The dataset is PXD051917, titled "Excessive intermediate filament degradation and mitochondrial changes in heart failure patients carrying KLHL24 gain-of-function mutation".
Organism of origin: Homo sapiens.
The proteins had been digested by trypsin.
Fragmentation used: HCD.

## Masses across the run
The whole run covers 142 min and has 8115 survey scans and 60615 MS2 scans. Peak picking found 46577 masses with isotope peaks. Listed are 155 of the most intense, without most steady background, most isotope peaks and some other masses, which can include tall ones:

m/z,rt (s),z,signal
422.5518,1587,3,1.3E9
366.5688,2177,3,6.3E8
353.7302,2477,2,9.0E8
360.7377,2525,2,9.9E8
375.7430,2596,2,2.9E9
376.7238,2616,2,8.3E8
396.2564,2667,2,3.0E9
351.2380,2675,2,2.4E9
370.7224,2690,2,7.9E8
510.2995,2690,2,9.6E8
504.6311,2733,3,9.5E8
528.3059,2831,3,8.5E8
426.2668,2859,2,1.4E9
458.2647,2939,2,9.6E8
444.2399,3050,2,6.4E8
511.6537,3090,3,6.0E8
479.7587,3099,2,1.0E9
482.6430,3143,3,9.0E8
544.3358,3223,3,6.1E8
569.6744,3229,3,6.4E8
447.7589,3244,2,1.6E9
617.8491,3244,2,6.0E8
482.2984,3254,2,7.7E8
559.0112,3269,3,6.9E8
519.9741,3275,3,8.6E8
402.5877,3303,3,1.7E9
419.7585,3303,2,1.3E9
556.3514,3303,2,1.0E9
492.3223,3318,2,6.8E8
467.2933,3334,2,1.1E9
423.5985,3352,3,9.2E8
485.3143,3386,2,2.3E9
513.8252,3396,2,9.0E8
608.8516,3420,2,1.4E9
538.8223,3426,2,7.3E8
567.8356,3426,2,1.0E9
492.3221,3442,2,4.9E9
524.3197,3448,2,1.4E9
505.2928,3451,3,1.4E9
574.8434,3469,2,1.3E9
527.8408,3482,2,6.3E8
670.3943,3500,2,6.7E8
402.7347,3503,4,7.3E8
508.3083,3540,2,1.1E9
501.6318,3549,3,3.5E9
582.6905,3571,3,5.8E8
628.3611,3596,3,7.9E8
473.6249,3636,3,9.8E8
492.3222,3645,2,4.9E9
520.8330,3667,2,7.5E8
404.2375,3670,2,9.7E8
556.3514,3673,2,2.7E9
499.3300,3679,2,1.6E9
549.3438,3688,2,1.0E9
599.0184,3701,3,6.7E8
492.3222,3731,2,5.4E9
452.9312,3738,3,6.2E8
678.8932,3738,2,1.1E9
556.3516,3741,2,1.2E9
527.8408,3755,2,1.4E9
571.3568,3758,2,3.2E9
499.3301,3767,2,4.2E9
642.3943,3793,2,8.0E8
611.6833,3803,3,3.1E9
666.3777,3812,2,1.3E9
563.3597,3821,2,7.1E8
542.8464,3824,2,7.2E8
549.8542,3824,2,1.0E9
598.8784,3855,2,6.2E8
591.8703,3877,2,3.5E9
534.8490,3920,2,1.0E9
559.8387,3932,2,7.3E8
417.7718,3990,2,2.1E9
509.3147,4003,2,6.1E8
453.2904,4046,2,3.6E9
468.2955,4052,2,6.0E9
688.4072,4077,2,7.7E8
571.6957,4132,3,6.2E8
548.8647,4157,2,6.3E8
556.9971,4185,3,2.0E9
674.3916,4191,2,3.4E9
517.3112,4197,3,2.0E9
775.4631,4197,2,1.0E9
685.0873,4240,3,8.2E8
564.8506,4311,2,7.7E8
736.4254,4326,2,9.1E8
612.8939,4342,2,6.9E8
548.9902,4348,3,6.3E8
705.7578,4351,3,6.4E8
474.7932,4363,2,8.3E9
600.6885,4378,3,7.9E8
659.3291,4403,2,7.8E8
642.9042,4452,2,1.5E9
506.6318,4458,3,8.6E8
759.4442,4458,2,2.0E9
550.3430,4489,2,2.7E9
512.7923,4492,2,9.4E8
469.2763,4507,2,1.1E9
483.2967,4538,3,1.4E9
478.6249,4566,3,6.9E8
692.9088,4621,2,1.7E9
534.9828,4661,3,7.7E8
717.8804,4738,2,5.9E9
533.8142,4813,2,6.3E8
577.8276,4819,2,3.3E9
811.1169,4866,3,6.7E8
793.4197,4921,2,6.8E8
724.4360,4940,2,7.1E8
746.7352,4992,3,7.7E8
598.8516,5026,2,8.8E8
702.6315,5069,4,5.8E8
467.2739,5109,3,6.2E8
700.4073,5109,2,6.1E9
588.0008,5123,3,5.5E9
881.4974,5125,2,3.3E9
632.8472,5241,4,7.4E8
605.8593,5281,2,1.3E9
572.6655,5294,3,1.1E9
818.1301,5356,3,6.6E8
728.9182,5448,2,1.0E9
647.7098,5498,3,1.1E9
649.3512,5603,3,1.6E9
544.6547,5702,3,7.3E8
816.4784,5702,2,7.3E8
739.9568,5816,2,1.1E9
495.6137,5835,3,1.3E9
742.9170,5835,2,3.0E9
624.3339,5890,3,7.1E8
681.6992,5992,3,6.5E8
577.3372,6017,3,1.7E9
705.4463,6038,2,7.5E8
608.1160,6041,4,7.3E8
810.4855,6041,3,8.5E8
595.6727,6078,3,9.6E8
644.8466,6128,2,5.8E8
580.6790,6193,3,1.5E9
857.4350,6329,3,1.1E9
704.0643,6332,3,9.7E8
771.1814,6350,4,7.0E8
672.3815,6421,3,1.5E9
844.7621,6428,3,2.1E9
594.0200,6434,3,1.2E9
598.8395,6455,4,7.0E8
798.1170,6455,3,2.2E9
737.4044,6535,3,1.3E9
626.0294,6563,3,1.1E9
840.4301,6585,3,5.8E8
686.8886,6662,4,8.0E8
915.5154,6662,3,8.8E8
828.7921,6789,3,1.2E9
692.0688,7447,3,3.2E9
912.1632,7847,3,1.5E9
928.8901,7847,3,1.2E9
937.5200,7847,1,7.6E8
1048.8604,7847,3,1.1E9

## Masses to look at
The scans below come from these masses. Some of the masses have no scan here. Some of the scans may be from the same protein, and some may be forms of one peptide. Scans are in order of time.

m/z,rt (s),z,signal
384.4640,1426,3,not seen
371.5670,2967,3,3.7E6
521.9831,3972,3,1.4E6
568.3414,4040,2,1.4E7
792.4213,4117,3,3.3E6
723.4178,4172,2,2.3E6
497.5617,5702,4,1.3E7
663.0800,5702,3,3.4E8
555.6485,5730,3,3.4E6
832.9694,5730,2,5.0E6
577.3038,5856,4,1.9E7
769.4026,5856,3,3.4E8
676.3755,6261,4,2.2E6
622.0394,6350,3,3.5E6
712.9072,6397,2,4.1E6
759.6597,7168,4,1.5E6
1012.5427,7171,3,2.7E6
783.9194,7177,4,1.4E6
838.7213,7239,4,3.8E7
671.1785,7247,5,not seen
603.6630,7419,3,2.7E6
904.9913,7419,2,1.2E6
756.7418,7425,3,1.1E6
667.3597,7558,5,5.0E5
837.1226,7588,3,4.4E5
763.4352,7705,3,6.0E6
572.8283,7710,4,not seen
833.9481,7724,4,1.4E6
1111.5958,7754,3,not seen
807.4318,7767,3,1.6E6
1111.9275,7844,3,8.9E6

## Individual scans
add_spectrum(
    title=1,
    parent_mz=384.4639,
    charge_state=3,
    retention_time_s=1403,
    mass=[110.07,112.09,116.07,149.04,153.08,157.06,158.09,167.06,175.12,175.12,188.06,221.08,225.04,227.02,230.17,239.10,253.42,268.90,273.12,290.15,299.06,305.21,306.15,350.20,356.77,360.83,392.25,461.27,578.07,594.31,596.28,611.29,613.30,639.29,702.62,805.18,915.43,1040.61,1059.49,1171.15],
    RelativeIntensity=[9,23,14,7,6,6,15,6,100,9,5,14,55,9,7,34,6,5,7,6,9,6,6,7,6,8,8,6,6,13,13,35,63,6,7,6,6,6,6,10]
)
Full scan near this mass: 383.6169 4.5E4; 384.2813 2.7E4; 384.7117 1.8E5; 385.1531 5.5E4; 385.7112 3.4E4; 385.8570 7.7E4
Peak identities: none
What it could be: none found

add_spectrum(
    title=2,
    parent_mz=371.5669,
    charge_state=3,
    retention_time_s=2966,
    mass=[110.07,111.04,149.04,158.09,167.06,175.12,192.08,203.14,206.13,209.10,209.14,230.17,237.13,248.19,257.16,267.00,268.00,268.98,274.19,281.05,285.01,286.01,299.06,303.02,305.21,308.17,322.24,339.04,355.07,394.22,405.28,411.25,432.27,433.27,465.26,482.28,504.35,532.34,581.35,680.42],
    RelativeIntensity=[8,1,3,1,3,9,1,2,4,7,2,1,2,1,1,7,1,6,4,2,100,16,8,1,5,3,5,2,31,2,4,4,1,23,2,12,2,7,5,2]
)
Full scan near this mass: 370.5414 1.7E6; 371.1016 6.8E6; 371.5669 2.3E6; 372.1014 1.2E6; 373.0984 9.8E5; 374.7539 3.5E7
Peak identities:
175.12  y1 +R
274.19  y2 +V
411.25  y3 +H
206.13  y3^2
482.28  y4 +A
581.35  y5 +V
680.42  y6 +V
433.27  b1 +[TMTpro]-Q
532.34  b2 +V
158.09  y1-NH3
257.16  y2-NH3
394.22  y3-NH3
465.26  y4-NH3
405.28  a1
504.35  a2
308.17  internal VAH
110.07  Imm-H
305.21  intact tag
What it could be: {"[TMTpro]-QVVAHVR": "99%"}
From: Protein PML (PML, P29590)

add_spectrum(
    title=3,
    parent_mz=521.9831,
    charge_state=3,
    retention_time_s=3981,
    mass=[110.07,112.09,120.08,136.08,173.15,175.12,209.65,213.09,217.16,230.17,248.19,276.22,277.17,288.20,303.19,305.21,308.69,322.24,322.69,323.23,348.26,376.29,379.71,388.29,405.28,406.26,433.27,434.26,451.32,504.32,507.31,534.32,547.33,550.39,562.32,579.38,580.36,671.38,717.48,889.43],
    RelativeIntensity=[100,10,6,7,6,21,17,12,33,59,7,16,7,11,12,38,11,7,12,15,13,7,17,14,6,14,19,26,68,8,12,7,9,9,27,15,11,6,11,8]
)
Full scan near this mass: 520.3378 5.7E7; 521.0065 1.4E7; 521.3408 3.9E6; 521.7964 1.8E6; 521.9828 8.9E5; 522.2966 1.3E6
Peak identities:
451.32  y1 +K[TMTpro]
580.36  y2 +E
406.26  b1 +[TMTpro]-T
507.31  b2 +T
322.69  b3^2 +H
379.71  b4^2 +N
110.07  Imm-H
305.21  intact tag
What it could be: {"[TMTpro]-TTHNIIEK[TMTpro]": "98%"}
From: Sterol regulatory element-binding protein 2 (SREBF2, Q12772)

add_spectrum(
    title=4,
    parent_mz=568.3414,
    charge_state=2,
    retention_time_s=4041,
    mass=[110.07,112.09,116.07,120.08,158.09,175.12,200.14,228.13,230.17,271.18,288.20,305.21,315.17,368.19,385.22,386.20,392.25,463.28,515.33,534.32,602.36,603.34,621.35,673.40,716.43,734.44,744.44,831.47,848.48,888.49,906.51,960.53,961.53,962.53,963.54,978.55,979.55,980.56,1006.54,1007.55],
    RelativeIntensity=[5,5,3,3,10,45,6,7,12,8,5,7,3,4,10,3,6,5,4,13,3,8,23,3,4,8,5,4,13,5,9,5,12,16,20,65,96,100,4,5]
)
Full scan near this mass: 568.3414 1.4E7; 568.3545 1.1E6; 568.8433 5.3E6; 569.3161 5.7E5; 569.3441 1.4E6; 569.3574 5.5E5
Peak identities:
175.12  y1 +R
515.33  y4 +LVQ
673.40  y6 +SA
463.28  b2 +[TMTpro]-TG
621.35  b4 +SA
734.44  b5 +L
158.09  y1-NH3
385.22  y3-NH3
603.34  b4-H2O
716.43  b5-H2O
112.09  Imm-R-NH3
305.21  intact tag
What it could be: {"[TMTpro]-TGSALVQR": "70%", "[TMTpro]-TGASLVQR": "20%"}
The peaks leave doubt about the order of one residue pair.
From: Protein PML (PML, P29590), if the peptide is right

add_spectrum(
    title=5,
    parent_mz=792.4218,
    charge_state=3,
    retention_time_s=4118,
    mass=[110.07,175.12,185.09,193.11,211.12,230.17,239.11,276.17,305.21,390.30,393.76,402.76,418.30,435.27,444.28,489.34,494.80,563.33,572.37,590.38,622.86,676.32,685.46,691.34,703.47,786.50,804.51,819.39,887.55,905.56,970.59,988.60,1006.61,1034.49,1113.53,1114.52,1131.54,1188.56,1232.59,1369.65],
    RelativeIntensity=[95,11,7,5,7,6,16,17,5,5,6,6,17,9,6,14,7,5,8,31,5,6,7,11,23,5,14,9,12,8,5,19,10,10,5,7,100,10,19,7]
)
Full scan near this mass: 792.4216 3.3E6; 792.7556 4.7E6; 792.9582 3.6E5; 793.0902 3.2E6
Peak identities:
175.12  y1 +R
276.17  y2 +T
691.34  y6
819.39  y7 +Q
1034.49  y9 +SQ
1131.54  y10 +P
1232.59  y11 +T
1369.65  y12 +H
418.30  b1 +[TMTpro]-I
489.34  b2 +A
590.38  b3 +T
703.47  b4 +I
804.51  b5 +T
905.56  b6 +T
1006.61  b7 +T
622.86  b9^2 +HT
1113.53  y10-H2O
1114.52  y10-NH3
676.32  y12-H2O^2
572.37  b3-H2O
685.46  b4-H2O
786.50  b5-H2O
887.55  b6-H2O
988.60  b7-H2O
563.33  b8-H2O^2
390.30  a1
185.09  internal PS
211.12  internal TH-CO
239.11  internal TH
110.07  Imm-H
305.21  intact tag
What it could be: {"[TMTpro]-IATITTTHTPSQQGTQETR": "99%"}
From: Membrane-associated guanylate kinase, WW and PDZ domain-containing protein 1 (MAGI1, Q96QZ7)

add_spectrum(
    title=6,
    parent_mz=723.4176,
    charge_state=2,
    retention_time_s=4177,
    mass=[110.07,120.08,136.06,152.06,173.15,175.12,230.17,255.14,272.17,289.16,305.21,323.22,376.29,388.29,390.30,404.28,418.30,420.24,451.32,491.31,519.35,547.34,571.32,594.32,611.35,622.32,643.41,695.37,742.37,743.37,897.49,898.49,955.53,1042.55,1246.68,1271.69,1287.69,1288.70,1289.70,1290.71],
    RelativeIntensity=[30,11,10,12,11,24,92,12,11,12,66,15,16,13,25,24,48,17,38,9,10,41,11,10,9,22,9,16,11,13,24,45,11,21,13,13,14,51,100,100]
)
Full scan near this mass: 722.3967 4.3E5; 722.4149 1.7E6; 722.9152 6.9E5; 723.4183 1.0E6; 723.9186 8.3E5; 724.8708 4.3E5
Peak identities:
175.12  y1 +R
272.17  y2 +P
571.32  y5 +PTT
955.53  y9
1042.55  y10 +S
404.28  b1 +[TMTpro]-V
491.31  b2 +S
255.14  y2-NH3
376.29  a1
305.21  intact tag
What it could be: {"[TMTpro]-VSPTSVPTTPR": "90%"}
From: Sterol regulatory element-binding protein 2 (SREBF2, Q12772)

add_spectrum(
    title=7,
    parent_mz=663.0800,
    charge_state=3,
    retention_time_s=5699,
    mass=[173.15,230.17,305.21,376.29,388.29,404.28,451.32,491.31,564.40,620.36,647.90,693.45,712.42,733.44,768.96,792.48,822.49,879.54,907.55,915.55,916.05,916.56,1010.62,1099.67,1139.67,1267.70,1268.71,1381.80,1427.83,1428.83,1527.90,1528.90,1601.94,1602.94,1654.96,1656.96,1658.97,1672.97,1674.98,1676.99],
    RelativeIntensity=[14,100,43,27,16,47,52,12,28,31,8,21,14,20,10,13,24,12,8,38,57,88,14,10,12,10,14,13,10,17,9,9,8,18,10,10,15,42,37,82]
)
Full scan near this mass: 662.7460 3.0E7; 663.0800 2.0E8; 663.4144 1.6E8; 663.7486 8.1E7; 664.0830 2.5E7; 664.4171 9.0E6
Peak identities:
451.32  y1 +K[TMTpro]
564.40  y2 +L
693.45  y3 +E
822.49  y4 +E
792.48  y8^2
404.28  b1 +[TMTpro]-V
491.31  b2 +S
620.36  b3 +E
733.44  b4 +L
647.90  b6^2 +K[TMTpro]E
712.42  b7^2 +E
768.96  b8^2 +L
376.29  a1
305.21  intact tag
What it could be: {"[TMTpro]-VSELK[TMTpro]EELK[TMTpro]": "99%"}
From: Heterogeneous nuclear ribonucleoprotein U (HNRNPU, Q00839)

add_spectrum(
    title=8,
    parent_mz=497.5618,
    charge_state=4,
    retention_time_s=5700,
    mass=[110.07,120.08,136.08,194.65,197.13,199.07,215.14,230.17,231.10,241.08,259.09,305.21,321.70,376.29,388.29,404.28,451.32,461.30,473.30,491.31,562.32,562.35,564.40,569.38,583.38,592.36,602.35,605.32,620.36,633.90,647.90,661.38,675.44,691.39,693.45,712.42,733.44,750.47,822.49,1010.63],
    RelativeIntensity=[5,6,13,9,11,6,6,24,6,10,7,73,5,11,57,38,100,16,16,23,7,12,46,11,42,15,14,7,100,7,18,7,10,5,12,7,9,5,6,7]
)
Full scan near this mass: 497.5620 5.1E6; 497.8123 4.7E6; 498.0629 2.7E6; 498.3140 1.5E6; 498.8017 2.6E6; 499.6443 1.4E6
The same neutral mass as scan 7, in a different charge state and at about the same time. Shared peaks include scan 7's b3, b4, b6^2, b7^2, y1, y2, y3 and y4.
Peak identities:
451.32  y1 +K[TMTpro]
564.40  y2 +L
693.45  y3 +E
822.49  y4 +E
404.28  b1 +[TMTpro]-V
491.31  b2 +S
620.36  b3 +E
733.44  b4 +L
583.38  b5^2 +K[TMTpro]
647.90  b6^2 +E
712.42  b7^2 +E
675.44  y3-H2O
473.30  b2-H2O
602.35  b3-H2O
376.29  a1
592.36  a3
231.10  internal EE-CO
241.08  internal EE-H2O
259.09  internal EE
562.35  internal K[TMTpro]E
691.39  internal K[TMTpro]EE
305.21  intact tag
What it could be: {"[TMTpro]-VSELK[TMTpro]EELK[TMTpro]": "99%"}
From: Heterogeneous nuclear ribonucleoprotein U (HNRNPU, Q00839)

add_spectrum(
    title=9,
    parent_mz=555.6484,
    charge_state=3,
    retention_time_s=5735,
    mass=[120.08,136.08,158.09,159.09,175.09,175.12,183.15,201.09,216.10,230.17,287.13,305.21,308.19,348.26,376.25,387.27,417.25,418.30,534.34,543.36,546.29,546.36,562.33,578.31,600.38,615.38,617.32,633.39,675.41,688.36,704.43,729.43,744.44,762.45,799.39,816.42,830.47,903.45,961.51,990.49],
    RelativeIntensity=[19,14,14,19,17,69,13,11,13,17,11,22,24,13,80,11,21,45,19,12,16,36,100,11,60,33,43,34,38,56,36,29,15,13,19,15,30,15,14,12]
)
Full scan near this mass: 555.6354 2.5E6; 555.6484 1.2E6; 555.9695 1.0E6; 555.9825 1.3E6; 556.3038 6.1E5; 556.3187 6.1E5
Peak identities:
175.12  y1 +R
387.27  y3 +VL
543.36  y5 +GV
600.38  y6 +G
729.43  y7 +E
830.47  y8 +T
961.51  y9 +M
418.30  b1 +[TMTpro]-L
546.36  b2 +Q
633.39  b3 +S
704.43  b4 +A
158.09  y1-NH3
615.38  b3-H2O
287.13  internal QSA
305.21  intact tag
What it could be: {"[TMTpro]-LQSAMTEGGVVLR": "99%"}
From: Large ribosomal subunit protein uL18m (MRPL18, Q9H0U6)

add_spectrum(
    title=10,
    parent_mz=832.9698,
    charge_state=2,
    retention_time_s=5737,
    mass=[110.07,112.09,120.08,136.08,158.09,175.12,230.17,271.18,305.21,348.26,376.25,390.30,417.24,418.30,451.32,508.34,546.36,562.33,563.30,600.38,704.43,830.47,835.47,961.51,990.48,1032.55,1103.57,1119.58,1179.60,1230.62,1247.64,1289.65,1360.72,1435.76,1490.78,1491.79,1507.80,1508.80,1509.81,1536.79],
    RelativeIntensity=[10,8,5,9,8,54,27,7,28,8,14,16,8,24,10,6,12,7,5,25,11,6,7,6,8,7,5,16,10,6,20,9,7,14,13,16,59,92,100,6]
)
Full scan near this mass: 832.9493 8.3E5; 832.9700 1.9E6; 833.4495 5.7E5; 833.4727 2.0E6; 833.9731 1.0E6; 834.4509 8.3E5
The same neutral mass as scan 9, at another charge and at about the same time. Shared peaks include that scan's b1, b2, b4, y1, y6, y8 and y9.
Peak identities:
175.12  y1 +R
600.38  y6
830.47  y8 +TE
961.51  y9 +M
1032.55  y10 +A
1119.58  y11 +S
1247.64  y12 +Q
418.30  b1 +[TMTpro]-L
546.36  b2 +Q
704.43  b4 +SA
835.47  b5 +M
1179.60  b9
158.09  y1-NH3
271.18  y2-NH3
1230.62  y12-NH3
390.30  a1
112.09  Imm-R-NH3
305.21  intact tag
What it could be: {"[TMTpro]-LQSAMTEGGVVLR": "99%"}
From: Large ribosomal subunit protein uL18m (MRPL18, Q9H0U6)

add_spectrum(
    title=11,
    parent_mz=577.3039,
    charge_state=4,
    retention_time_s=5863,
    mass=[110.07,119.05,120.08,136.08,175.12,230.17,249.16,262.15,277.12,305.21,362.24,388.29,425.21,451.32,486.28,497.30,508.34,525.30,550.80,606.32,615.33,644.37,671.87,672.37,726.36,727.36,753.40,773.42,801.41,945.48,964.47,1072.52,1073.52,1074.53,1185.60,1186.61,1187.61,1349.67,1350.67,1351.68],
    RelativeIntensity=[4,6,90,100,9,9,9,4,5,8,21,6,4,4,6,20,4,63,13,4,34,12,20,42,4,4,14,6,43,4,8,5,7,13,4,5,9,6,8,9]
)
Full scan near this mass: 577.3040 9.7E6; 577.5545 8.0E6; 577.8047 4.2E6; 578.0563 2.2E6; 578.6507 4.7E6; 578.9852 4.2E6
Peak identities:
175.12  y1 +R
262.15  y2 +S
425.21  y3 +Y
486.28  y5^2 +NK[TMTpro]
550.80  y6^2 +E
615.33  y7^2 +E
671.87  y8^2 +I
753.40  y9^2 +Y
362.24  b1 +[TMTpro]-G
525.30  b2 +Y
672.37  b3 +F
801.41  b4 +E
964.47  b5 +Y
606.32  y7-H2O^2
497.30  a2
644.37  a3
773.42  a4
277.12  internal FE
120.08  Imm-F
136.08  Imm-Y
305.21  intact tag
What it could be: {"[TMTpro]-GYFEYIEENK[TMTpro]YSR": "99%"}
From: Heterogeneous nuclear ribonucleoprotein U (HNRNPU, Q00839)

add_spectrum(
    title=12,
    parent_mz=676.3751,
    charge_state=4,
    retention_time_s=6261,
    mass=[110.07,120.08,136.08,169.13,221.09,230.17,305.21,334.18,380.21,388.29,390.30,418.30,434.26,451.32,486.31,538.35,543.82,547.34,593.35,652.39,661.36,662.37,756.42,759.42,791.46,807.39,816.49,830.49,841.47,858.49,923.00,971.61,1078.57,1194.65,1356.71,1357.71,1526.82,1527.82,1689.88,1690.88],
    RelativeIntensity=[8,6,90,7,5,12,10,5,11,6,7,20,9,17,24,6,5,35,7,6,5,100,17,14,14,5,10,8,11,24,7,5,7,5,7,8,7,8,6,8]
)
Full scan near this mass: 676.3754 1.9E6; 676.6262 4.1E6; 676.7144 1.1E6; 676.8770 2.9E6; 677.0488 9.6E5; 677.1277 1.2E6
Peak identities:
451.32  y1 +K[TMTpro]
971.61  y5
486.31  y5^2
543.82  y6^2 +D
593.35  y7^2 +V
756.42  y9^2 +YY
841.47  y11^2 +GI
923.00  y12^2 +Y
418.30  b1 +[TMTpro]-I
547.34  b2 +E
662.37  b3 +D
759.42  b4 +P
858.49  b5 +V
1078.57  b7 +YG
390.30  a1
830.49  a5
221.09  internal YG
334.18  internal YGI
110.07  Imm-H
136.08  Imm-Y
305.21  intact tag
What it could be: {"[TMTpro]-IEDPVYGIYYVDHINRK[TMTpro]": "99%"}
From: Membrane-associated guanylate kinase, WW and PDZ domain-containing protein 1 (MAGI1, Q96QZ7)

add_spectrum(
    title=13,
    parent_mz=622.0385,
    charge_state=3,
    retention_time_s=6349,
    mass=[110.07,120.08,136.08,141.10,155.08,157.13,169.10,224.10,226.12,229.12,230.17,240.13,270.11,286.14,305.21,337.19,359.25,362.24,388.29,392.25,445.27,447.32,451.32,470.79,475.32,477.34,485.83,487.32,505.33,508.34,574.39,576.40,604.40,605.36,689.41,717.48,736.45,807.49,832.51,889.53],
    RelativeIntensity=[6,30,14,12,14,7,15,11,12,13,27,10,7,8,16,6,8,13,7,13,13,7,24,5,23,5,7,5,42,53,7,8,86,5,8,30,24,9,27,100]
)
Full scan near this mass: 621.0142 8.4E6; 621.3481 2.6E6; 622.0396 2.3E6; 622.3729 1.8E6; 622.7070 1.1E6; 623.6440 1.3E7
Peak identities:
451.32  y1 +K[TMTpro]
508.34  y2 +G
736.45  y4 +LD
807.49  y5 +A
392.25  b1 +[TMTpro]-S
505.33  b2 +L
604.40  b3 +V
717.48  b4 +L
832.51  b5 +D
889.53  b6 +G
605.36  y3-H2O
487.32  b2-H2O
477.34  a2
576.40  a3
141.10  internal PA-CO
155.08  internal GP
169.10  internal PA
226.12  internal GPA
229.12  internal LD
240.13  internal PAA
270.11  internal DGP
286.14  internal LDG
305.21  intact tag
What it could be: {"[TMTpro]-SLVLDGPAALDGK[TMTpro]": "99%"}
From: Membrane-associated guanylate kinase, WW and PDZ domain-containing protein 1 (MAGI1, Q96QZ7)

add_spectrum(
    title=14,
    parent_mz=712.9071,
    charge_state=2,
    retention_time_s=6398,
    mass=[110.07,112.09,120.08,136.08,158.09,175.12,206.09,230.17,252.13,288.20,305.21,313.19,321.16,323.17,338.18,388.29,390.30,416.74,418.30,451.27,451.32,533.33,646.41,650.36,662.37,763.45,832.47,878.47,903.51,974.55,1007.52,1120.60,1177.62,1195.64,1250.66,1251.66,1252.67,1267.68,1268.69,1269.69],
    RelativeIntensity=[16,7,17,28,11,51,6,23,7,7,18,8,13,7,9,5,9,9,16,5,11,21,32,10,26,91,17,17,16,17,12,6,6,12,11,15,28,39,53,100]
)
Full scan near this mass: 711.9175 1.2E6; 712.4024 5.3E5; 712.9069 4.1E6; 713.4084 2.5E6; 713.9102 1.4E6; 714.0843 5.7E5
Peak identities:
175.12  y1 +R
338.18  y2 +Y
451.27  y3 +L
650.36  y6 +GAA
763.45  y7 +L
878.47  y8 +D
1007.52  y9 +E
418.30  b1 +[TMTpro]-L
662.37  b3 +ED
832.47  b5 +LG
903.51  b6 +A
974.55  b7 +A
158.09  y1-NH3
321.16  y2-NH3
390.30  a1
313.19  internal LGAA
112.09  Imm-R-NH3
136.08  Imm-Y
305.21  intact tag
What it could be: {"[TMTpro]-LEDLGAALYR": "99%"}
From: Inactive ADP-ribosyltransferase ARH2 (ADPRHL1, Q8NDY3)

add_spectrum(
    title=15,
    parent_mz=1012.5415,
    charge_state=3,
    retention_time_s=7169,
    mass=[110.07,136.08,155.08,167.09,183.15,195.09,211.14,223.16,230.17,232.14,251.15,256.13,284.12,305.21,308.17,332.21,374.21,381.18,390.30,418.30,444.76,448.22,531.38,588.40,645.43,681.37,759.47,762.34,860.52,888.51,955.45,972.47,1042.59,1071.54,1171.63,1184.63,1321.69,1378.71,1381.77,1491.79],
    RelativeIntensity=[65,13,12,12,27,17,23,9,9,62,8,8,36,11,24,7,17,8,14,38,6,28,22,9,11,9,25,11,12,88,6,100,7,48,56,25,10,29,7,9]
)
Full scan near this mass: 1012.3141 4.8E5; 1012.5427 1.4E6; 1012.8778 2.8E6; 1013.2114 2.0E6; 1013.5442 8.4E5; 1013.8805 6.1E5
Peak identities:
232.14  y2 +GR
448.22  y4 +TD
762.34  y8
972.47  y10 +PL
1071.54  y11 +V
1184.63  y12 +I
1321.69  y13 +H
1378.71  y14 +G
1491.79  y15 +I
418.30  b1 +[TMTpro]-I
531.38  b2 +L
588.40  b3 +G
645.43  b4 +G
759.47  b5 +N
888.51  b6 +E
1042.59  b8 +PG
1171.63  b9 +E
1381.77  b11 +PI
955.45  y10-NH3
390.30  a1
860.52  a6
155.08  internal PG
167.09  internal GH-CO
183.15  internal PI-CO
195.09  internal GH
211.14  internal PI
223.16  internal HI-CO
251.15  internal HI
284.12  internal EPG
308.17  internal IGH
374.21  internal PIY
381.18  internal PGEP
681.37  internal PIYIGH
110.07  Imm-H
136.08  Imm-Y
305.21  intact tag
What it could be: {"[TMTpro]-ILGGNEPGEPIYIGHIVPLGAADTDGR": "99%"}
From: Membrane-associated guanylate kinase, WW and PDZ domain-containing protein 1 (MAGI1, Q96QZ7)

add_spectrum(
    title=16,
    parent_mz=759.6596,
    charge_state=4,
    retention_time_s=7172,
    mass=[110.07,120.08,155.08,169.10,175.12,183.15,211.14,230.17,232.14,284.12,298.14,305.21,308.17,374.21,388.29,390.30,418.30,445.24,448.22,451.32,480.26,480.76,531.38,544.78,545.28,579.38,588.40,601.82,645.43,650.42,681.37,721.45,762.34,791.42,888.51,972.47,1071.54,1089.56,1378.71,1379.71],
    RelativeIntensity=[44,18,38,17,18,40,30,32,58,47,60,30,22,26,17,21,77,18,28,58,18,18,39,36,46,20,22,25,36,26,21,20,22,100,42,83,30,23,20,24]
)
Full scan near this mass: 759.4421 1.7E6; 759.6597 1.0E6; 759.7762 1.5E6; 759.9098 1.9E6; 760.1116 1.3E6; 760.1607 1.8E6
Same neutral mass as scan 15, at another charge and at about the same time. Recurring here: that scan's b4, b6, y2, y4, y8, y10, y11 and y14.
Peak identities:
175.12  y1 +R
232.14  y2 +G
448.22  y4 +TD
762.34  y8
972.47  y10 +PL
1071.54  y11 +V
1378.71  y14 +GHI
418.30  b1 +[TMTpro]-I
531.38  b2 +L
588.40  b3 +G
645.43  b4 +G
888.51  b6 +NE
390.30  a1
284.12  internal EPG
308.17  internal IGH
374.21  internal PIY
681.37  internal PIYIGH
110.07  Imm-H
305.21  intact tag
1379.71  y14+i
What it could be: {"[TMTpro]-ILGGNEPGEPIYIGHIVPLGAADTDGR": "90%"}
From: Membrane-associated guanylate kinase, WW and PDZ domain-containing protein 1 (MAGI1, Q96QZ7)

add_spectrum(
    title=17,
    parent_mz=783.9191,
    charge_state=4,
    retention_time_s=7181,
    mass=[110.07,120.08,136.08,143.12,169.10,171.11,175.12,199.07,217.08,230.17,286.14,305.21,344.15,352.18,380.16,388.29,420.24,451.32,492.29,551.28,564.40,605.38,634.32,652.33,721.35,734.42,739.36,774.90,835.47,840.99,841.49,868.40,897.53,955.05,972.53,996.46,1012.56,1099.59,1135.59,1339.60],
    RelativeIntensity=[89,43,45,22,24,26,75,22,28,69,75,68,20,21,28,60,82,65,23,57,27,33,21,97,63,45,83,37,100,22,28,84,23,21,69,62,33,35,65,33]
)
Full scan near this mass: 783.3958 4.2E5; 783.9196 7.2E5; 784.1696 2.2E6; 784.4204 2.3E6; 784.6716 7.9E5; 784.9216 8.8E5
Peak identities:
175.12  y1 +R
492.29  y4 +VFA
605.38  y5 +I
734.42  y6 +E
835.47  y7 +T
972.53  y8 +H
1135.59  y9 +Y
840.99  y11^2 +LK[TMTpro]
897.53  y12^2 +I
955.05  y13^2 +D
1012.56  y14^2 +D
420.24  b1 +[TMTpro]-D
551.28  b2 +M
652.33  b3 +T
739.36  b4 +S
868.40  b5 +E
996.46  b6 +Q
1339.60  b9 +LDD
634.32  b3-H2O
721.35  b4-H2O
199.07  internal SE-H2O
217.08  internal SE
344.15  internal LDD
110.07  Imm-H
120.08  Imm-F
136.08  Imm-Y
305.21  intact tag
841.49  y11^2+i
What it could be: {"[TMTpro]-DMTSEQLDDILK[TMTpro]YHTEIVFAR": "99%"}
From: Sodium/potassium-transporting ATPase subunit alpha-1 (ATP1A1, P05023)

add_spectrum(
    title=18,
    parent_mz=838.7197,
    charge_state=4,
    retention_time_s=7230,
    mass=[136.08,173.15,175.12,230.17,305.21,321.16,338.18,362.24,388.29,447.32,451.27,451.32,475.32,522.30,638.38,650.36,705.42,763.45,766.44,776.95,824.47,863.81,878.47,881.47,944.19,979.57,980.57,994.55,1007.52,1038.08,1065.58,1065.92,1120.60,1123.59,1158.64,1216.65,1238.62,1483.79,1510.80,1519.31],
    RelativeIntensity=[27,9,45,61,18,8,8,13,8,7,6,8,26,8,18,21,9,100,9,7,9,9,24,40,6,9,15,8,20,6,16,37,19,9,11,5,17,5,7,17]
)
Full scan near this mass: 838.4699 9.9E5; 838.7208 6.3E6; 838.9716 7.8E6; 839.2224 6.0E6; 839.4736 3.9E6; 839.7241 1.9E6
Against scan 14, this peptide measures about 1927.05 Da heavier. Shared peaks include scan 14's y1, y2, y3, y6, y7, y8 and y9.
Peak identities:
175.12  y1 +R
338.18  y2 +Y
451.27  y3 +L
522.30  y4 +A
650.36  y6 +GA
763.45  y7 +L
878.47  y8 +D
1007.52  y9 +E
1120.60  y10 +L
776.95  y11^2 +K[TMTpro]
705.42  y13^3 +K[TMTpro]E
824.47  y16^3 +LED
362.24  b1 +[TMTpro]-G
475.32  b2 +L
638.38  b3 +Y
766.44  b4 +Q
881.47  b5 +D
994.55  b6 +L
1123.59  b7 +E
1238.62  b8 +D
863.81  b14^3
944.19  b17^3 +LGA
321.16  y2-NH3
447.32  a2
136.08  Imm-Y
305.21  intact tag
What it could be: {"[TMTpro]-GLYQDLEDK[TMTpro]EK[TMTpro]LEDLGAALYR": "99%"}
From: Inactive ADP-ribosyltransferase ARH2 (ADPRHL1, Q8NDY3)

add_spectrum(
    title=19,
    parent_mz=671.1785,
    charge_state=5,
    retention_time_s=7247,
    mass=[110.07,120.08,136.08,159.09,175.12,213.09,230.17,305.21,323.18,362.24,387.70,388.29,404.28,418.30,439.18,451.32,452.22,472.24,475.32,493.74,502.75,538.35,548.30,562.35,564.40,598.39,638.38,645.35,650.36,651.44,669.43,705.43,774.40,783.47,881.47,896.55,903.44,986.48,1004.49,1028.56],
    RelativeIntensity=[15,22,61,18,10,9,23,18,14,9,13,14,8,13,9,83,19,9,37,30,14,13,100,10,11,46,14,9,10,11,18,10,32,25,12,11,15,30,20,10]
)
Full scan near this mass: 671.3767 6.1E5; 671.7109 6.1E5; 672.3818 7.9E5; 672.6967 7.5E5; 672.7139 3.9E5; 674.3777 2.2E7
Same neutral mass as scan 18, in a different charge state and at about the same time. Shared peaks include scan 18's b1, b2, b3, b5, y1, y6 and y13^3.
Peak identities:
175.12  y1 +R
650.36  y6
705.43  y13^3
362.24  b1 +[TMTpro]-G
475.32  b2 +L
638.38  b3 +Y
881.47  b5 +QD
136.08  Imm-Y
305.21  intact tag
What it could be: {"[TMTpro]-GLYQDLEDK[TMTpro]EK[TMTpro]LEDLGAALYR": "90%"}
From: Inactive ADP-ribosyltransferase ARH2 (ADPRHL1, Q8NDY3)
Another precursor seems to contribute: [TMTpro]-GADPEETILNAFK[TMTpro]/3 at m/z 671.71, with y1 451.32, b3 548.30, y2 598.39, b4 645.35, y3 669.43, b5 774.40, y4 783.47, y5 896.55, b6 903.44, b7 1004.49

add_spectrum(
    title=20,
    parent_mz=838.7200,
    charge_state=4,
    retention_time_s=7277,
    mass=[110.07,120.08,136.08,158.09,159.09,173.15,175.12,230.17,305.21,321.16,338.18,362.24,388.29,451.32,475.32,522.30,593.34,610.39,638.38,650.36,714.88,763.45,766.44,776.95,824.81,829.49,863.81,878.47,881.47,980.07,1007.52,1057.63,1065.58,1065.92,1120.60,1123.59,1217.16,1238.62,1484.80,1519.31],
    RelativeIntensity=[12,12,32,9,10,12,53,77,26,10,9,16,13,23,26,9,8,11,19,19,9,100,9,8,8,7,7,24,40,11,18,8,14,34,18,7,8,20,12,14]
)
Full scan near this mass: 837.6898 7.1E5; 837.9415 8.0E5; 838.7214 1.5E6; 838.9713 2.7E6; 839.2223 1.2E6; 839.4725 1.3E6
Same precursor as scan 18. Recurring here: scan 18's y2, y4, y6, y7, y8, y9, y10 and y11^2.
Peak identities:
175.12  y1 +R
338.18  y2 +Y
522.30  y4 +AL
593.34  y5 +A
650.36  y6 +G
763.45  y7 +L
878.47  y8 +D
1007.52  y9 +E
1120.60  y10 +L
776.95  y11^2 +K[TMTpro]
1057.63  y13^2 +K[TMTpro]E
362.24  b1 +[TMTpro]-G
475.32  b2 +L
638.38  b3 +Y
766.44  b4 +Q
881.47  b5 +D
1123.59  b7 +LE
1238.62  b8 +D
863.81  b14^3
158.09  y1-NH3
321.16  y2-NH3
610.39  a3
136.08  Imm-Y
305.21  intact tag
What it could be: {"[TMTpro]-GLYQDLEDK[TMTpro]EK[TMTpro]LEDLGAALYR": "99%"}
From: Inactive ADP-ribosyltransferase ARH2 (ADPRHL1, Q8NDY3)

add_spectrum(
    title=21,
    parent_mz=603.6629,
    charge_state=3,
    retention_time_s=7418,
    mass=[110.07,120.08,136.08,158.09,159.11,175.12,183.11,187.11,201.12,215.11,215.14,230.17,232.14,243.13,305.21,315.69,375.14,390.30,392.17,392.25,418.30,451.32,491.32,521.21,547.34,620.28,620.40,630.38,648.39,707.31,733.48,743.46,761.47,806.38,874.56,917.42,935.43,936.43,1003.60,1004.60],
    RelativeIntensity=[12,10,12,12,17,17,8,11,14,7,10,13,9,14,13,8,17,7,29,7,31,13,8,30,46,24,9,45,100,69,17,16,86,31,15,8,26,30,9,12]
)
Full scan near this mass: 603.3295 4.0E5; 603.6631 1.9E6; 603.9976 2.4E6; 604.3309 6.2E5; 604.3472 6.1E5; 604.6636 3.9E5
Peak identities:
175.12  y1 +R
232.14  y2 +G
392.17  y3 +C[Carbamidomethyl]
521.21  y4 +E
620.28  y5 +V
707.31  y6 +S
806.38  y7 +V
935.43  y8 +E
418.30  b1 +[TMTpro]-L
547.34  b2 +E
648.39  b3 +T
761.47  b4 +L
874.56  b5 +I
1003.60  b6 +E
158.09  y1-NH3
215.11  y2-NH3
375.14  y3-NH3
917.42  y8-H2O
630.38  b3-H2O
743.46  b4-H2O
390.30  a1
620.40  a3
733.48  a4
159.11  internal VS-CO
187.11  internal VS
215.14  internal TL
243.13  internal IE
305.21  intact tag
936.43  y8+i
What it could be: {"[TMTpro]-LETLIEVSVEC[Carbamidomethyl]GR": "99%"}
From: Inactive ADP-ribosyltransferase ARH2 (ADPRHL1, Q8NDY3)

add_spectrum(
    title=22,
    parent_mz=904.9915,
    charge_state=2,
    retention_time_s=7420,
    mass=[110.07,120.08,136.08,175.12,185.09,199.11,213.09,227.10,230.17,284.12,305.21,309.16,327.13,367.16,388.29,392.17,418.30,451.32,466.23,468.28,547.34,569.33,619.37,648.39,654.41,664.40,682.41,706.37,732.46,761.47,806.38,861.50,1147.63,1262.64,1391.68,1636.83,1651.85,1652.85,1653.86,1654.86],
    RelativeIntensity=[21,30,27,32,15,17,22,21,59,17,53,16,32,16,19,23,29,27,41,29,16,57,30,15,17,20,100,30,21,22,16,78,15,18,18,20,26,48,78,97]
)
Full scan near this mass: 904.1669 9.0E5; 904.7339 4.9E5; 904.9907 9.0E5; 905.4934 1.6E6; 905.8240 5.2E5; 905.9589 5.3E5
Same neutral mass as scan 21, in a different charge state and at about the same time. Shared peaks include scan 21's b1, b2, b3, b4, y1, y3 and y7.
Peak identities:
175.12  y1 +R
392.17  y3 +C[Carbamidomethyl]G
806.38  y7
1262.64  y11
1391.68  y12 +E
418.30  b1 +[TMTpro]-L
547.34  b2 +E
648.39  b3 +T
761.47  b4 +L
305.21  intact tag
What it could be: {"[TMTpro]-LETLIEVSVEC[Carbamidomethyl]GR": "90%"}
From: Inactive ADP-ribosyltransferase ARH2 (ADPRHL1, Q8NDY3)

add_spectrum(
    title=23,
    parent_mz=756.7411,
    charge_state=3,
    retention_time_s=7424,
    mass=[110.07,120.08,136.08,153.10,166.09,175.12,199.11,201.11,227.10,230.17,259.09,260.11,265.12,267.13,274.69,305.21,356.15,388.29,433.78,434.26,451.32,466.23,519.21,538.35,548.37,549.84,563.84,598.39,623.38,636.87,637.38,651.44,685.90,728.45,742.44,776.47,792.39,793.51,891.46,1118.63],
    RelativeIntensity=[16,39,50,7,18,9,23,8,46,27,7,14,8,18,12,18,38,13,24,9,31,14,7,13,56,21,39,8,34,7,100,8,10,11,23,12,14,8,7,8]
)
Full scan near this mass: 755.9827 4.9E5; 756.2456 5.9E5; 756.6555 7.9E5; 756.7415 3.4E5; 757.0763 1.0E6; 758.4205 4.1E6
Peak identities:
166.09  y1 +F
267.13  y2 +T
434.26  b1 +[TMTpro]-E
433.78  b2^2 +K[TMTpro]
563.84  b4^2 +PY
637.38  b5^2 +F
685.90  b6^2 +P
742.44  b7^2 +I
356.15  internal PEE
519.21  internal PEEY
120.08  Imm-F
136.08  Imm-Y
305.21  intact tag
What it could be: {"[TMTpro]-EK[TMTpro]PYFPIPEEYTF": "99%"}
From: Heterogeneous nuclear ribonucleoprotein U (HNRNPU, Q00839)

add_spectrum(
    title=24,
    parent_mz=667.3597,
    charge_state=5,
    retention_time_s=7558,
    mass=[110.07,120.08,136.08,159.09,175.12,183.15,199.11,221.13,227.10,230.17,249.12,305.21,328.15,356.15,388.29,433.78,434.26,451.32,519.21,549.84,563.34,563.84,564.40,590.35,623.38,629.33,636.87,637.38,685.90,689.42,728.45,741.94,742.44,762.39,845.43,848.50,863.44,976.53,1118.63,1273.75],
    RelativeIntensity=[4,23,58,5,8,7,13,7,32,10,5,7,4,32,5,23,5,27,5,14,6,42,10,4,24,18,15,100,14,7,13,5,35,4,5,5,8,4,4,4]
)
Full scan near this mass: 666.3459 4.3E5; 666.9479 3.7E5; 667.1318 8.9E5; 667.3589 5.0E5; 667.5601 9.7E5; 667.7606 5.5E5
Against scan 23, this peptide measures about 1064.56 Da heavier. Shared peaks include that scan's b1, b2^2, b4^2, b5^2, b6^2 and b7^2.
Peak identities:
175.12  y1 +R
629.33  y5
434.26  b1 +[TMTpro]-E
433.78  b2^2 +K[TMTpro]
563.84  b4^2 +PY
1273.75  b5 +F
637.38  b5^2
685.90  b6^2 +P
742.44  b7^2 +I
199.11  internal PE-CO
221.13  internal TF-CO
227.10  internal PE
249.12  internal TF
356.15  internal PEE
519.21  internal PEEY
120.08  Imm-F
136.08  Imm-Y
305.21  intact tag
What it could be: {"[TMTpro]-EK[TMTpro]PYFPIPEEYTFIQNVPLEDR": "90%"}
From: Heterogeneous nuclear ribonucleoprotein U (HNRNPU, Q00839)

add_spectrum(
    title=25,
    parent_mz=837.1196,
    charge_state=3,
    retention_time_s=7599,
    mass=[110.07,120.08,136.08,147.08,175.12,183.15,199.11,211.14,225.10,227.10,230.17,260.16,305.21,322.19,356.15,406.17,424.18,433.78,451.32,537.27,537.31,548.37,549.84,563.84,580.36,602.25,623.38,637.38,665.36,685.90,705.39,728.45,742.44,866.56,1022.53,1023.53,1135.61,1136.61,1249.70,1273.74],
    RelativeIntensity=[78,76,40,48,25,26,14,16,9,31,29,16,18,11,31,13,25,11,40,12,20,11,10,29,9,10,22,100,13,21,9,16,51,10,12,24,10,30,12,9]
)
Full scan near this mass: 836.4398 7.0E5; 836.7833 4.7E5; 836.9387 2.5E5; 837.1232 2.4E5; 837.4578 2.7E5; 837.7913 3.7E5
Compared with scan 23, the neutral mass is about 241.14 Da heavier. Recurring here: that scan's b2^2, b4^2, b5^2, b6^2 and b7^2.
Peak identities:
147.08  y1 +Q
260.16  y2 +I
866.56  b2 +[TMTpro]-EK[TMTpro]
433.78  b2^2
563.84  b4^2 +PY
1273.74  b5 +F
637.38  b5^2
685.90  b6^2 +P
742.44  b7^2 +I
183.15  internal PI-CO
199.11  internal PE-CO
211.14  internal PI
227.10  internal PE
356.15  internal PEE
120.08  Imm-F
136.08  Imm-Y
305.21  intact tag
What it could be: {"[TMTpro]-EK[TMTpro]PYFPIPEEYTFIQ": "99%"}
From: Heterogeneous nuclear ribonucleoprotein U (HNRNPU, Q00839)

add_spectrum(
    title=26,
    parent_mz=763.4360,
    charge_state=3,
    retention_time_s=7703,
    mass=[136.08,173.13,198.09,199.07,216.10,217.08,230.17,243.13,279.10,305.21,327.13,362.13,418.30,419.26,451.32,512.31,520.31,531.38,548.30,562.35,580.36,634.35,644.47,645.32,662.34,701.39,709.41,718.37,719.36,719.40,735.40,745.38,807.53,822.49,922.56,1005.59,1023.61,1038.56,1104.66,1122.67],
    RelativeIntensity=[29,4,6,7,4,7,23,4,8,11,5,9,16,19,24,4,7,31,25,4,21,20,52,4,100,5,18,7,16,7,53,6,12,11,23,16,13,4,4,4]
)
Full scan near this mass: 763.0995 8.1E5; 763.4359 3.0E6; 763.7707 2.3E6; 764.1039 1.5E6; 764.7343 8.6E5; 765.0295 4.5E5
Peak identities:
451.32  y1 +K[TMTpro]
580.36  y2 +E
709.41  y3 +E
822.49  y4 +L
1038.56  y6 +SE
418.30  b1 +[TMTpro]-L
531.38  b2 +L
644.47  b3 +L
807.53  b4 +Y
922.56  b5 +D
1023.61  b6 +T
1122.67  b7 +V
562.35  y2-H2O
1005.59  b6-H2O
1104.66  b7-H2O
198.09  internal QS-H2O
199.07  internal DT-H2O
216.10  internal QS
217.08  internal DT
243.13  internal EL
279.10  internal YD
136.08  Imm-Y
305.21  intact tag
What it could be: {"[TMTpro]-LLLYDTVQSELEEK[TMTpro]": "99%"}
From: Breast cancer metastasis-suppressor 1-like protein (BRMS1L, Q5PSV4)

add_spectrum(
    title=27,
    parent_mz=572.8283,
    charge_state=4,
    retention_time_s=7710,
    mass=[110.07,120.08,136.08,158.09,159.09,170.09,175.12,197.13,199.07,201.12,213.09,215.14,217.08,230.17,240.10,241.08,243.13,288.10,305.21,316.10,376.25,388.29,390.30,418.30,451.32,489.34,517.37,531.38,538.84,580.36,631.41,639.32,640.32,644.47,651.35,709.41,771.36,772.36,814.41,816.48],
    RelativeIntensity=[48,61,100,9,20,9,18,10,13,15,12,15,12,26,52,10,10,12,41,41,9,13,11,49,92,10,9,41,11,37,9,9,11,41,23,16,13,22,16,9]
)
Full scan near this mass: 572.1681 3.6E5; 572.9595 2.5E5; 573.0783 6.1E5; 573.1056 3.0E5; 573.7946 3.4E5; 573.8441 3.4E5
Same neutral mass as scan 26, at another charge and at about the same time. Recurring here: scan 26's b1, b2, b3, y1, y2 and y3.
Peak identities:
451.32  y1 +K[TMTpro]
580.36  y2 +E
709.41  y3 +E
418.30  b1 +[TMTpro]-L
531.38  b2 +L
644.47  b3 +L
814.41  y11-NH3^2
390.30  a1
199.07  internal DT-H2O
201.12  internal TV
215.14  internal EL-CO
217.08  internal DT
243.13  internal EL
136.08  Imm-Y
305.21  intact tag
What it could be: {"[TMTpro]-LLLYDTVQSELEEK[TMTpro]": "90%"}
From: Breast cancer metastasis-suppressor 1-like protein (BRMS1L, Q5PSV4)

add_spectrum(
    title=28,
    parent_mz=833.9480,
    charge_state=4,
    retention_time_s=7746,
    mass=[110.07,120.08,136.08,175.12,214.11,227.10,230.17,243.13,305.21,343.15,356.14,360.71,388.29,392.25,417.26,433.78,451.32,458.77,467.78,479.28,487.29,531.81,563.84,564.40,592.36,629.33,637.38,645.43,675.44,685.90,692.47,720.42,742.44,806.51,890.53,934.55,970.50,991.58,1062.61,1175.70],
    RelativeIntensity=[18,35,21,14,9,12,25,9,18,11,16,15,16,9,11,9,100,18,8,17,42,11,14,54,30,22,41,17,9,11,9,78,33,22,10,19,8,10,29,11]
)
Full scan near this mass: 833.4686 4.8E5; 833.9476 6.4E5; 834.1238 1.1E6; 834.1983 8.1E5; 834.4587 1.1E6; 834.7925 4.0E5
The same neutral mass as scan 24, at another charge, but 3 min later. Recurring here: scan 24's b2^2, b4^2, b5^2, b6^2, b7^2, y1 and y5.
Peak identities:
175.12  y1 +R
629.33  y5
970.50  y8 +QNV
433.78  b2^2 +[TMTpro]-EK[TMTpro]
563.84  b4^2 +PY
637.38  b5^2 +F
685.90  b6^2 +P
742.44  b7^2 +I
356.14  internal PEE
120.08  Imm-F
136.08  Imm-Y
305.21  intact tag
What it could be: {"[TMTpro]-EK[TMTpro]PYFPIPEEYTFIQNVPLEDR": "90%"}
From: Heterogeneous nuclear ribonucleoprotein U (HNRNPU, Q00839)
Another precursor seems to contribute: [TMTpro]-SSIQITGALEDQM[Oxidation]NQLK[TMTpro]/3 at m/z 834.13, with y1 451.32, b2 479.28, y2 564.40, b3 592.36, b4 720.42, y4 806.51, b6 934.55, b7 991.58, b8 1062.61, b9 1175.70

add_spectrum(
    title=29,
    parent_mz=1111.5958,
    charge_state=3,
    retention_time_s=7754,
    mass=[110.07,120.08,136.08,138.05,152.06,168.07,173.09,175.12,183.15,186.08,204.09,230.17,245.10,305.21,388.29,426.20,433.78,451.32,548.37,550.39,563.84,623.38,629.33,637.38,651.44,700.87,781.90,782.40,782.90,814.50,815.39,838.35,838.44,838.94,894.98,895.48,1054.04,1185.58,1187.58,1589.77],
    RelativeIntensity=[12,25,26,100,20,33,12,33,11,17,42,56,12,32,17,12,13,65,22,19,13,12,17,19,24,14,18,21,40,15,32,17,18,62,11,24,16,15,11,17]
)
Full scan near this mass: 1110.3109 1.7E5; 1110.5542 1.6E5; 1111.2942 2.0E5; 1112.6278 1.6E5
The same neutral mass as scan 28, at another charge and at about the same time. Shared peaks include scan 28's b2^2, b4^2, b5^2, y1 and y5.
Peak identities:
175.12  y1 +R
629.33  y5
1185.58  y19^2
433.78  b2^2 +[TMTpro]-EK[TMTpro]
563.84  b4^2 +PY
637.38  b5^2 +F
120.08  Imm-F
136.08  Imm-Y
305.21  intact tag
What it could be: {"[TMTpro]-EK[TMTpro]PYFPIPEEYTFIQNVPLEDR": "90%"}
From: Heterogeneous nuclear ribonucleoprotein U (HNRNPU, Q00839)

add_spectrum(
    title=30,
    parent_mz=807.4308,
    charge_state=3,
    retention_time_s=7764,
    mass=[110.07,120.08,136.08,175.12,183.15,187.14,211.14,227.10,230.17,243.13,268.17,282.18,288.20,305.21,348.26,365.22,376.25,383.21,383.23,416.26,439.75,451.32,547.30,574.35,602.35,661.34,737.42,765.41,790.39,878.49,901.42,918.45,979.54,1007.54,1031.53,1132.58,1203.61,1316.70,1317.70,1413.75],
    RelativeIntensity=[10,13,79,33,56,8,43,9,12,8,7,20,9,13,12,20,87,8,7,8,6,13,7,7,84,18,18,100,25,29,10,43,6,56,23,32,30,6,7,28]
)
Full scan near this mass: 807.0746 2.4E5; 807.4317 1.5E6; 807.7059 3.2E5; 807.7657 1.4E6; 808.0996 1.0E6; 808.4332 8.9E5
Peak identities:
175.12  y1 +R
288.20  y2 +I
416.26  y3 +Q
547.30  y4 +M
661.34  y5 +N
790.39  y6 +E
918.45  y7 +Q
1031.53  y8 +L
1132.58  y9 +T
1203.61  y10 +A
1316.70  y11 +L
1413.75  y12 +P
376.25  b1 +[TMTpro]-A
602.35  b3 +PE
765.41  b4 +Y
878.49  b5 +L
1007.54  b6 +E
901.42  y7-NH3
348.26  a1
574.35  a3
737.42  a4
979.54  a6
183.15  internal PL-CO
211.14  internal PL
227.10  internal PE
243.13  internal LE
282.18  internal PLA
383.23  internal PLAT
136.08  Imm-Y
305.21  intact tag
1317.70  y11+i
What it could be: {"[TMTpro]-APEYLEPLATLQENMQIR": "99%"}
From: Breast cancer metastasis-suppressor 1-like protein (BRMS1L, Q5PSV4)

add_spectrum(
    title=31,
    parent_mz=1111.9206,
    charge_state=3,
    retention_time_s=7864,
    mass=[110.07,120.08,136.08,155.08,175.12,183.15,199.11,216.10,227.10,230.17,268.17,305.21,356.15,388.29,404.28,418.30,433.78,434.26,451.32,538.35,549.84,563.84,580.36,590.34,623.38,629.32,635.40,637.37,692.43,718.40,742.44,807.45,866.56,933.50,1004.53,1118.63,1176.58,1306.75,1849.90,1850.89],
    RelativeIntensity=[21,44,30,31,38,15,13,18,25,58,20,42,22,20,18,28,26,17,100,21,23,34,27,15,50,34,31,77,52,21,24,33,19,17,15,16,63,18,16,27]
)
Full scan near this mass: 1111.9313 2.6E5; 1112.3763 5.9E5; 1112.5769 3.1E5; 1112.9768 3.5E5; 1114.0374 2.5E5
Relative to scan 29, the neutral mass is about 0.97 Da heavier. Shared peaks include scan 29's b2^2, b4^2, b5^2, y1 and y5.
Peak identities:
175.12  y1 +R
629.32  y5
1850.89  y15
434.26  b1 +[TMTpro]-E
866.56  b2 +K[TMTpro]
433.78  b2^2
563.84  b4^2 +PY
637.37  b5^2 +F
742.44  b7^2 +PI
356.15  internal PEE
120.08  Imm-F
136.08  Imm-Y
305.21  intact tag
What it could be: {"[TMTpro]-EK[TMTpro]PYFPIPEEYTFIQN[Deamidated]VPLEDR": "75%"}
From: Heterogeneous nuclear ribonucleoprotein U (HNRNPU, Q00839), if the peptide is right

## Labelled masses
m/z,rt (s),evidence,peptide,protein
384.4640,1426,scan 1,unknown,-
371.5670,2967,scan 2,[TMTpro]-QVVAHVR,PML
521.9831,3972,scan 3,[TMTpro]-TTHNIIEK[TMTpro],SREBF2
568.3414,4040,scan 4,[TMTpro]-TGSALVQR (uncertain),"PML, if the peptide is right"
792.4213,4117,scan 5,[TMTpro]-IATITTTHTPSQQGTQETR,MAGI1
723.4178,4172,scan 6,[TMTpro]-VSPTSVPTTPR,SREBF2
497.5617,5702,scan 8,[TMTpro]-VSELK[TMTpro]EELK[TMTpro],HNRNPU
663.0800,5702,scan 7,[TMTpro]-VSELK[TMTpro]EELK[TMTpro],HNRNPU
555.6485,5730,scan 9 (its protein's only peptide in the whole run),[TMTpro]-LQSAMTEGGVVLR,MRPL18 (rests on one peptide)
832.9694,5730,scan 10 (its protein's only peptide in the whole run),[TMTpro]-LQSAMTEGGVVLR,MRPL18 (rests on one peptide)
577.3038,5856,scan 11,[TMTpro]-GYFEYIEENK[TMTpro]YSR,HNRNPU
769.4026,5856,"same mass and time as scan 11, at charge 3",[TMTpro]-GYFEYIEENK[TMTpro]YSR,HNRNPU
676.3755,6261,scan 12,[TMTpro]-IEDPVYGIYYVDHINRK[TMTpro],MAGI1
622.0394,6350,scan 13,[TMTpro]-SLVLDGPAALDGK[TMTpro],MAGI1
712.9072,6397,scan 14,[TMTpro]-LEDLGAALYR,ADPRHL1
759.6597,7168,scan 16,[TMTpro]-ILGGNEPGEPIYIGHIVPLGAADTDGR,MAGI1
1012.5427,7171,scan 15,[TMTpro]-ILGGNEPGEPIYIGHIVPLGAADTDGR,MAGI1
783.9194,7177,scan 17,[TMTpro]-DMTSEQLDDILK[TMTpro]YHTEIVFAR,ATP1A1
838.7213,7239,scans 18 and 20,[TMTpro]-GLYQDLEDK[TMTpro]EK[TMTpro]LEDLGAALYR,ADPRHL1
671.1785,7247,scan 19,[TMTpro]-GLYQDLEDK[TMTpro]EK[TMTpro]LEDLGAALYR,ADPRHL1
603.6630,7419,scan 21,[TMTpro]-LETLIEVSVEC[Carbamidomethyl]GR,ADPRHL1
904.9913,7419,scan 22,[TMTpro]-LETLIEVSVEC[Carbamidomethyl]GR,ADPRHL1
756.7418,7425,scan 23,[TMTpro]-EK[TMTpro]PYFPIPEEYTF,HNRNPU
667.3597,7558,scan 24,[TMTpro]-EK[TMTpro]PYFPIPEEYTFIQNVPLEDR,HNRNPU
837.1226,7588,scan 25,[TMTpro]-EK[TMTpro]PYFPIPEEYTFIQ,HNRNPU
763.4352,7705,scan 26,[TMTpro]-LLLYDTVQSELEEK[TMTpro],BRMS1L
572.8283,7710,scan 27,[TMTpro]-LLLYDTVQSELEEK[TMTpro],BRMS1L
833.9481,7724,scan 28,[TMTpro]-EK[TMTpro]PYFPIPEEYTFIQNVPLEDR,HNRNPU
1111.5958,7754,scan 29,[TMTpro]-EK[TMTpro]PYFPIPEEYTFIQNVPLEDR,HNRNPU
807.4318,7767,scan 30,[TMTpro]-APEYLEPLATLQENMQIR,BRMS1L
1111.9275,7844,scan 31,[TMTpro]-EK[TMTpro]PYFPIPEEYTFIQN[Deamidated]VPLEDR (uncertain),"HNRNPU, if the peptide is right"

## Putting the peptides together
- Scans 3 and 6: 2 peptides of Sterol regulatory element-binding protein 2 (SREBF2, Q12772). These scans cover residues 116-126 and 333-340 of its 1141 residues.
- Scans 5, 12, 13, 15 and 16: 4 peptides of Membrane-associated guanylate kinase, WW and PDZ domain-containing protein 1 (MAGI1, Q96QZ7). These scans cover residues 368-384, 500-512, 855-881 and 1108-1126 of its 1491 residues.
- Scans 7, 8, 11, 23, 24, 25, 28 and 29: 5 peptides of Heterogeneous nuclear ribonucleoprotein U (HNRNPU, Q00839). These scans cover residues 13-21, 256-268 and 463-484 of its 825 residues. Scan 31 may belong here too.
- Scans 14, 18, 19, 20, 21 and 22: 3 peptides of Inactive ADP-ribosyltransferase ARH2 (ADPRHL1, Q8NDY3). These scans cover residues 149-161 and 328-348 of its 354 residues.
- Scans 26, 27 and 30: 2 peptides of Breast cancer metastasis-suppressor 1-like protein (BRMS1L, Q5PSV4). These scans cover residues 99-116 and 151-164 of its 323 residues.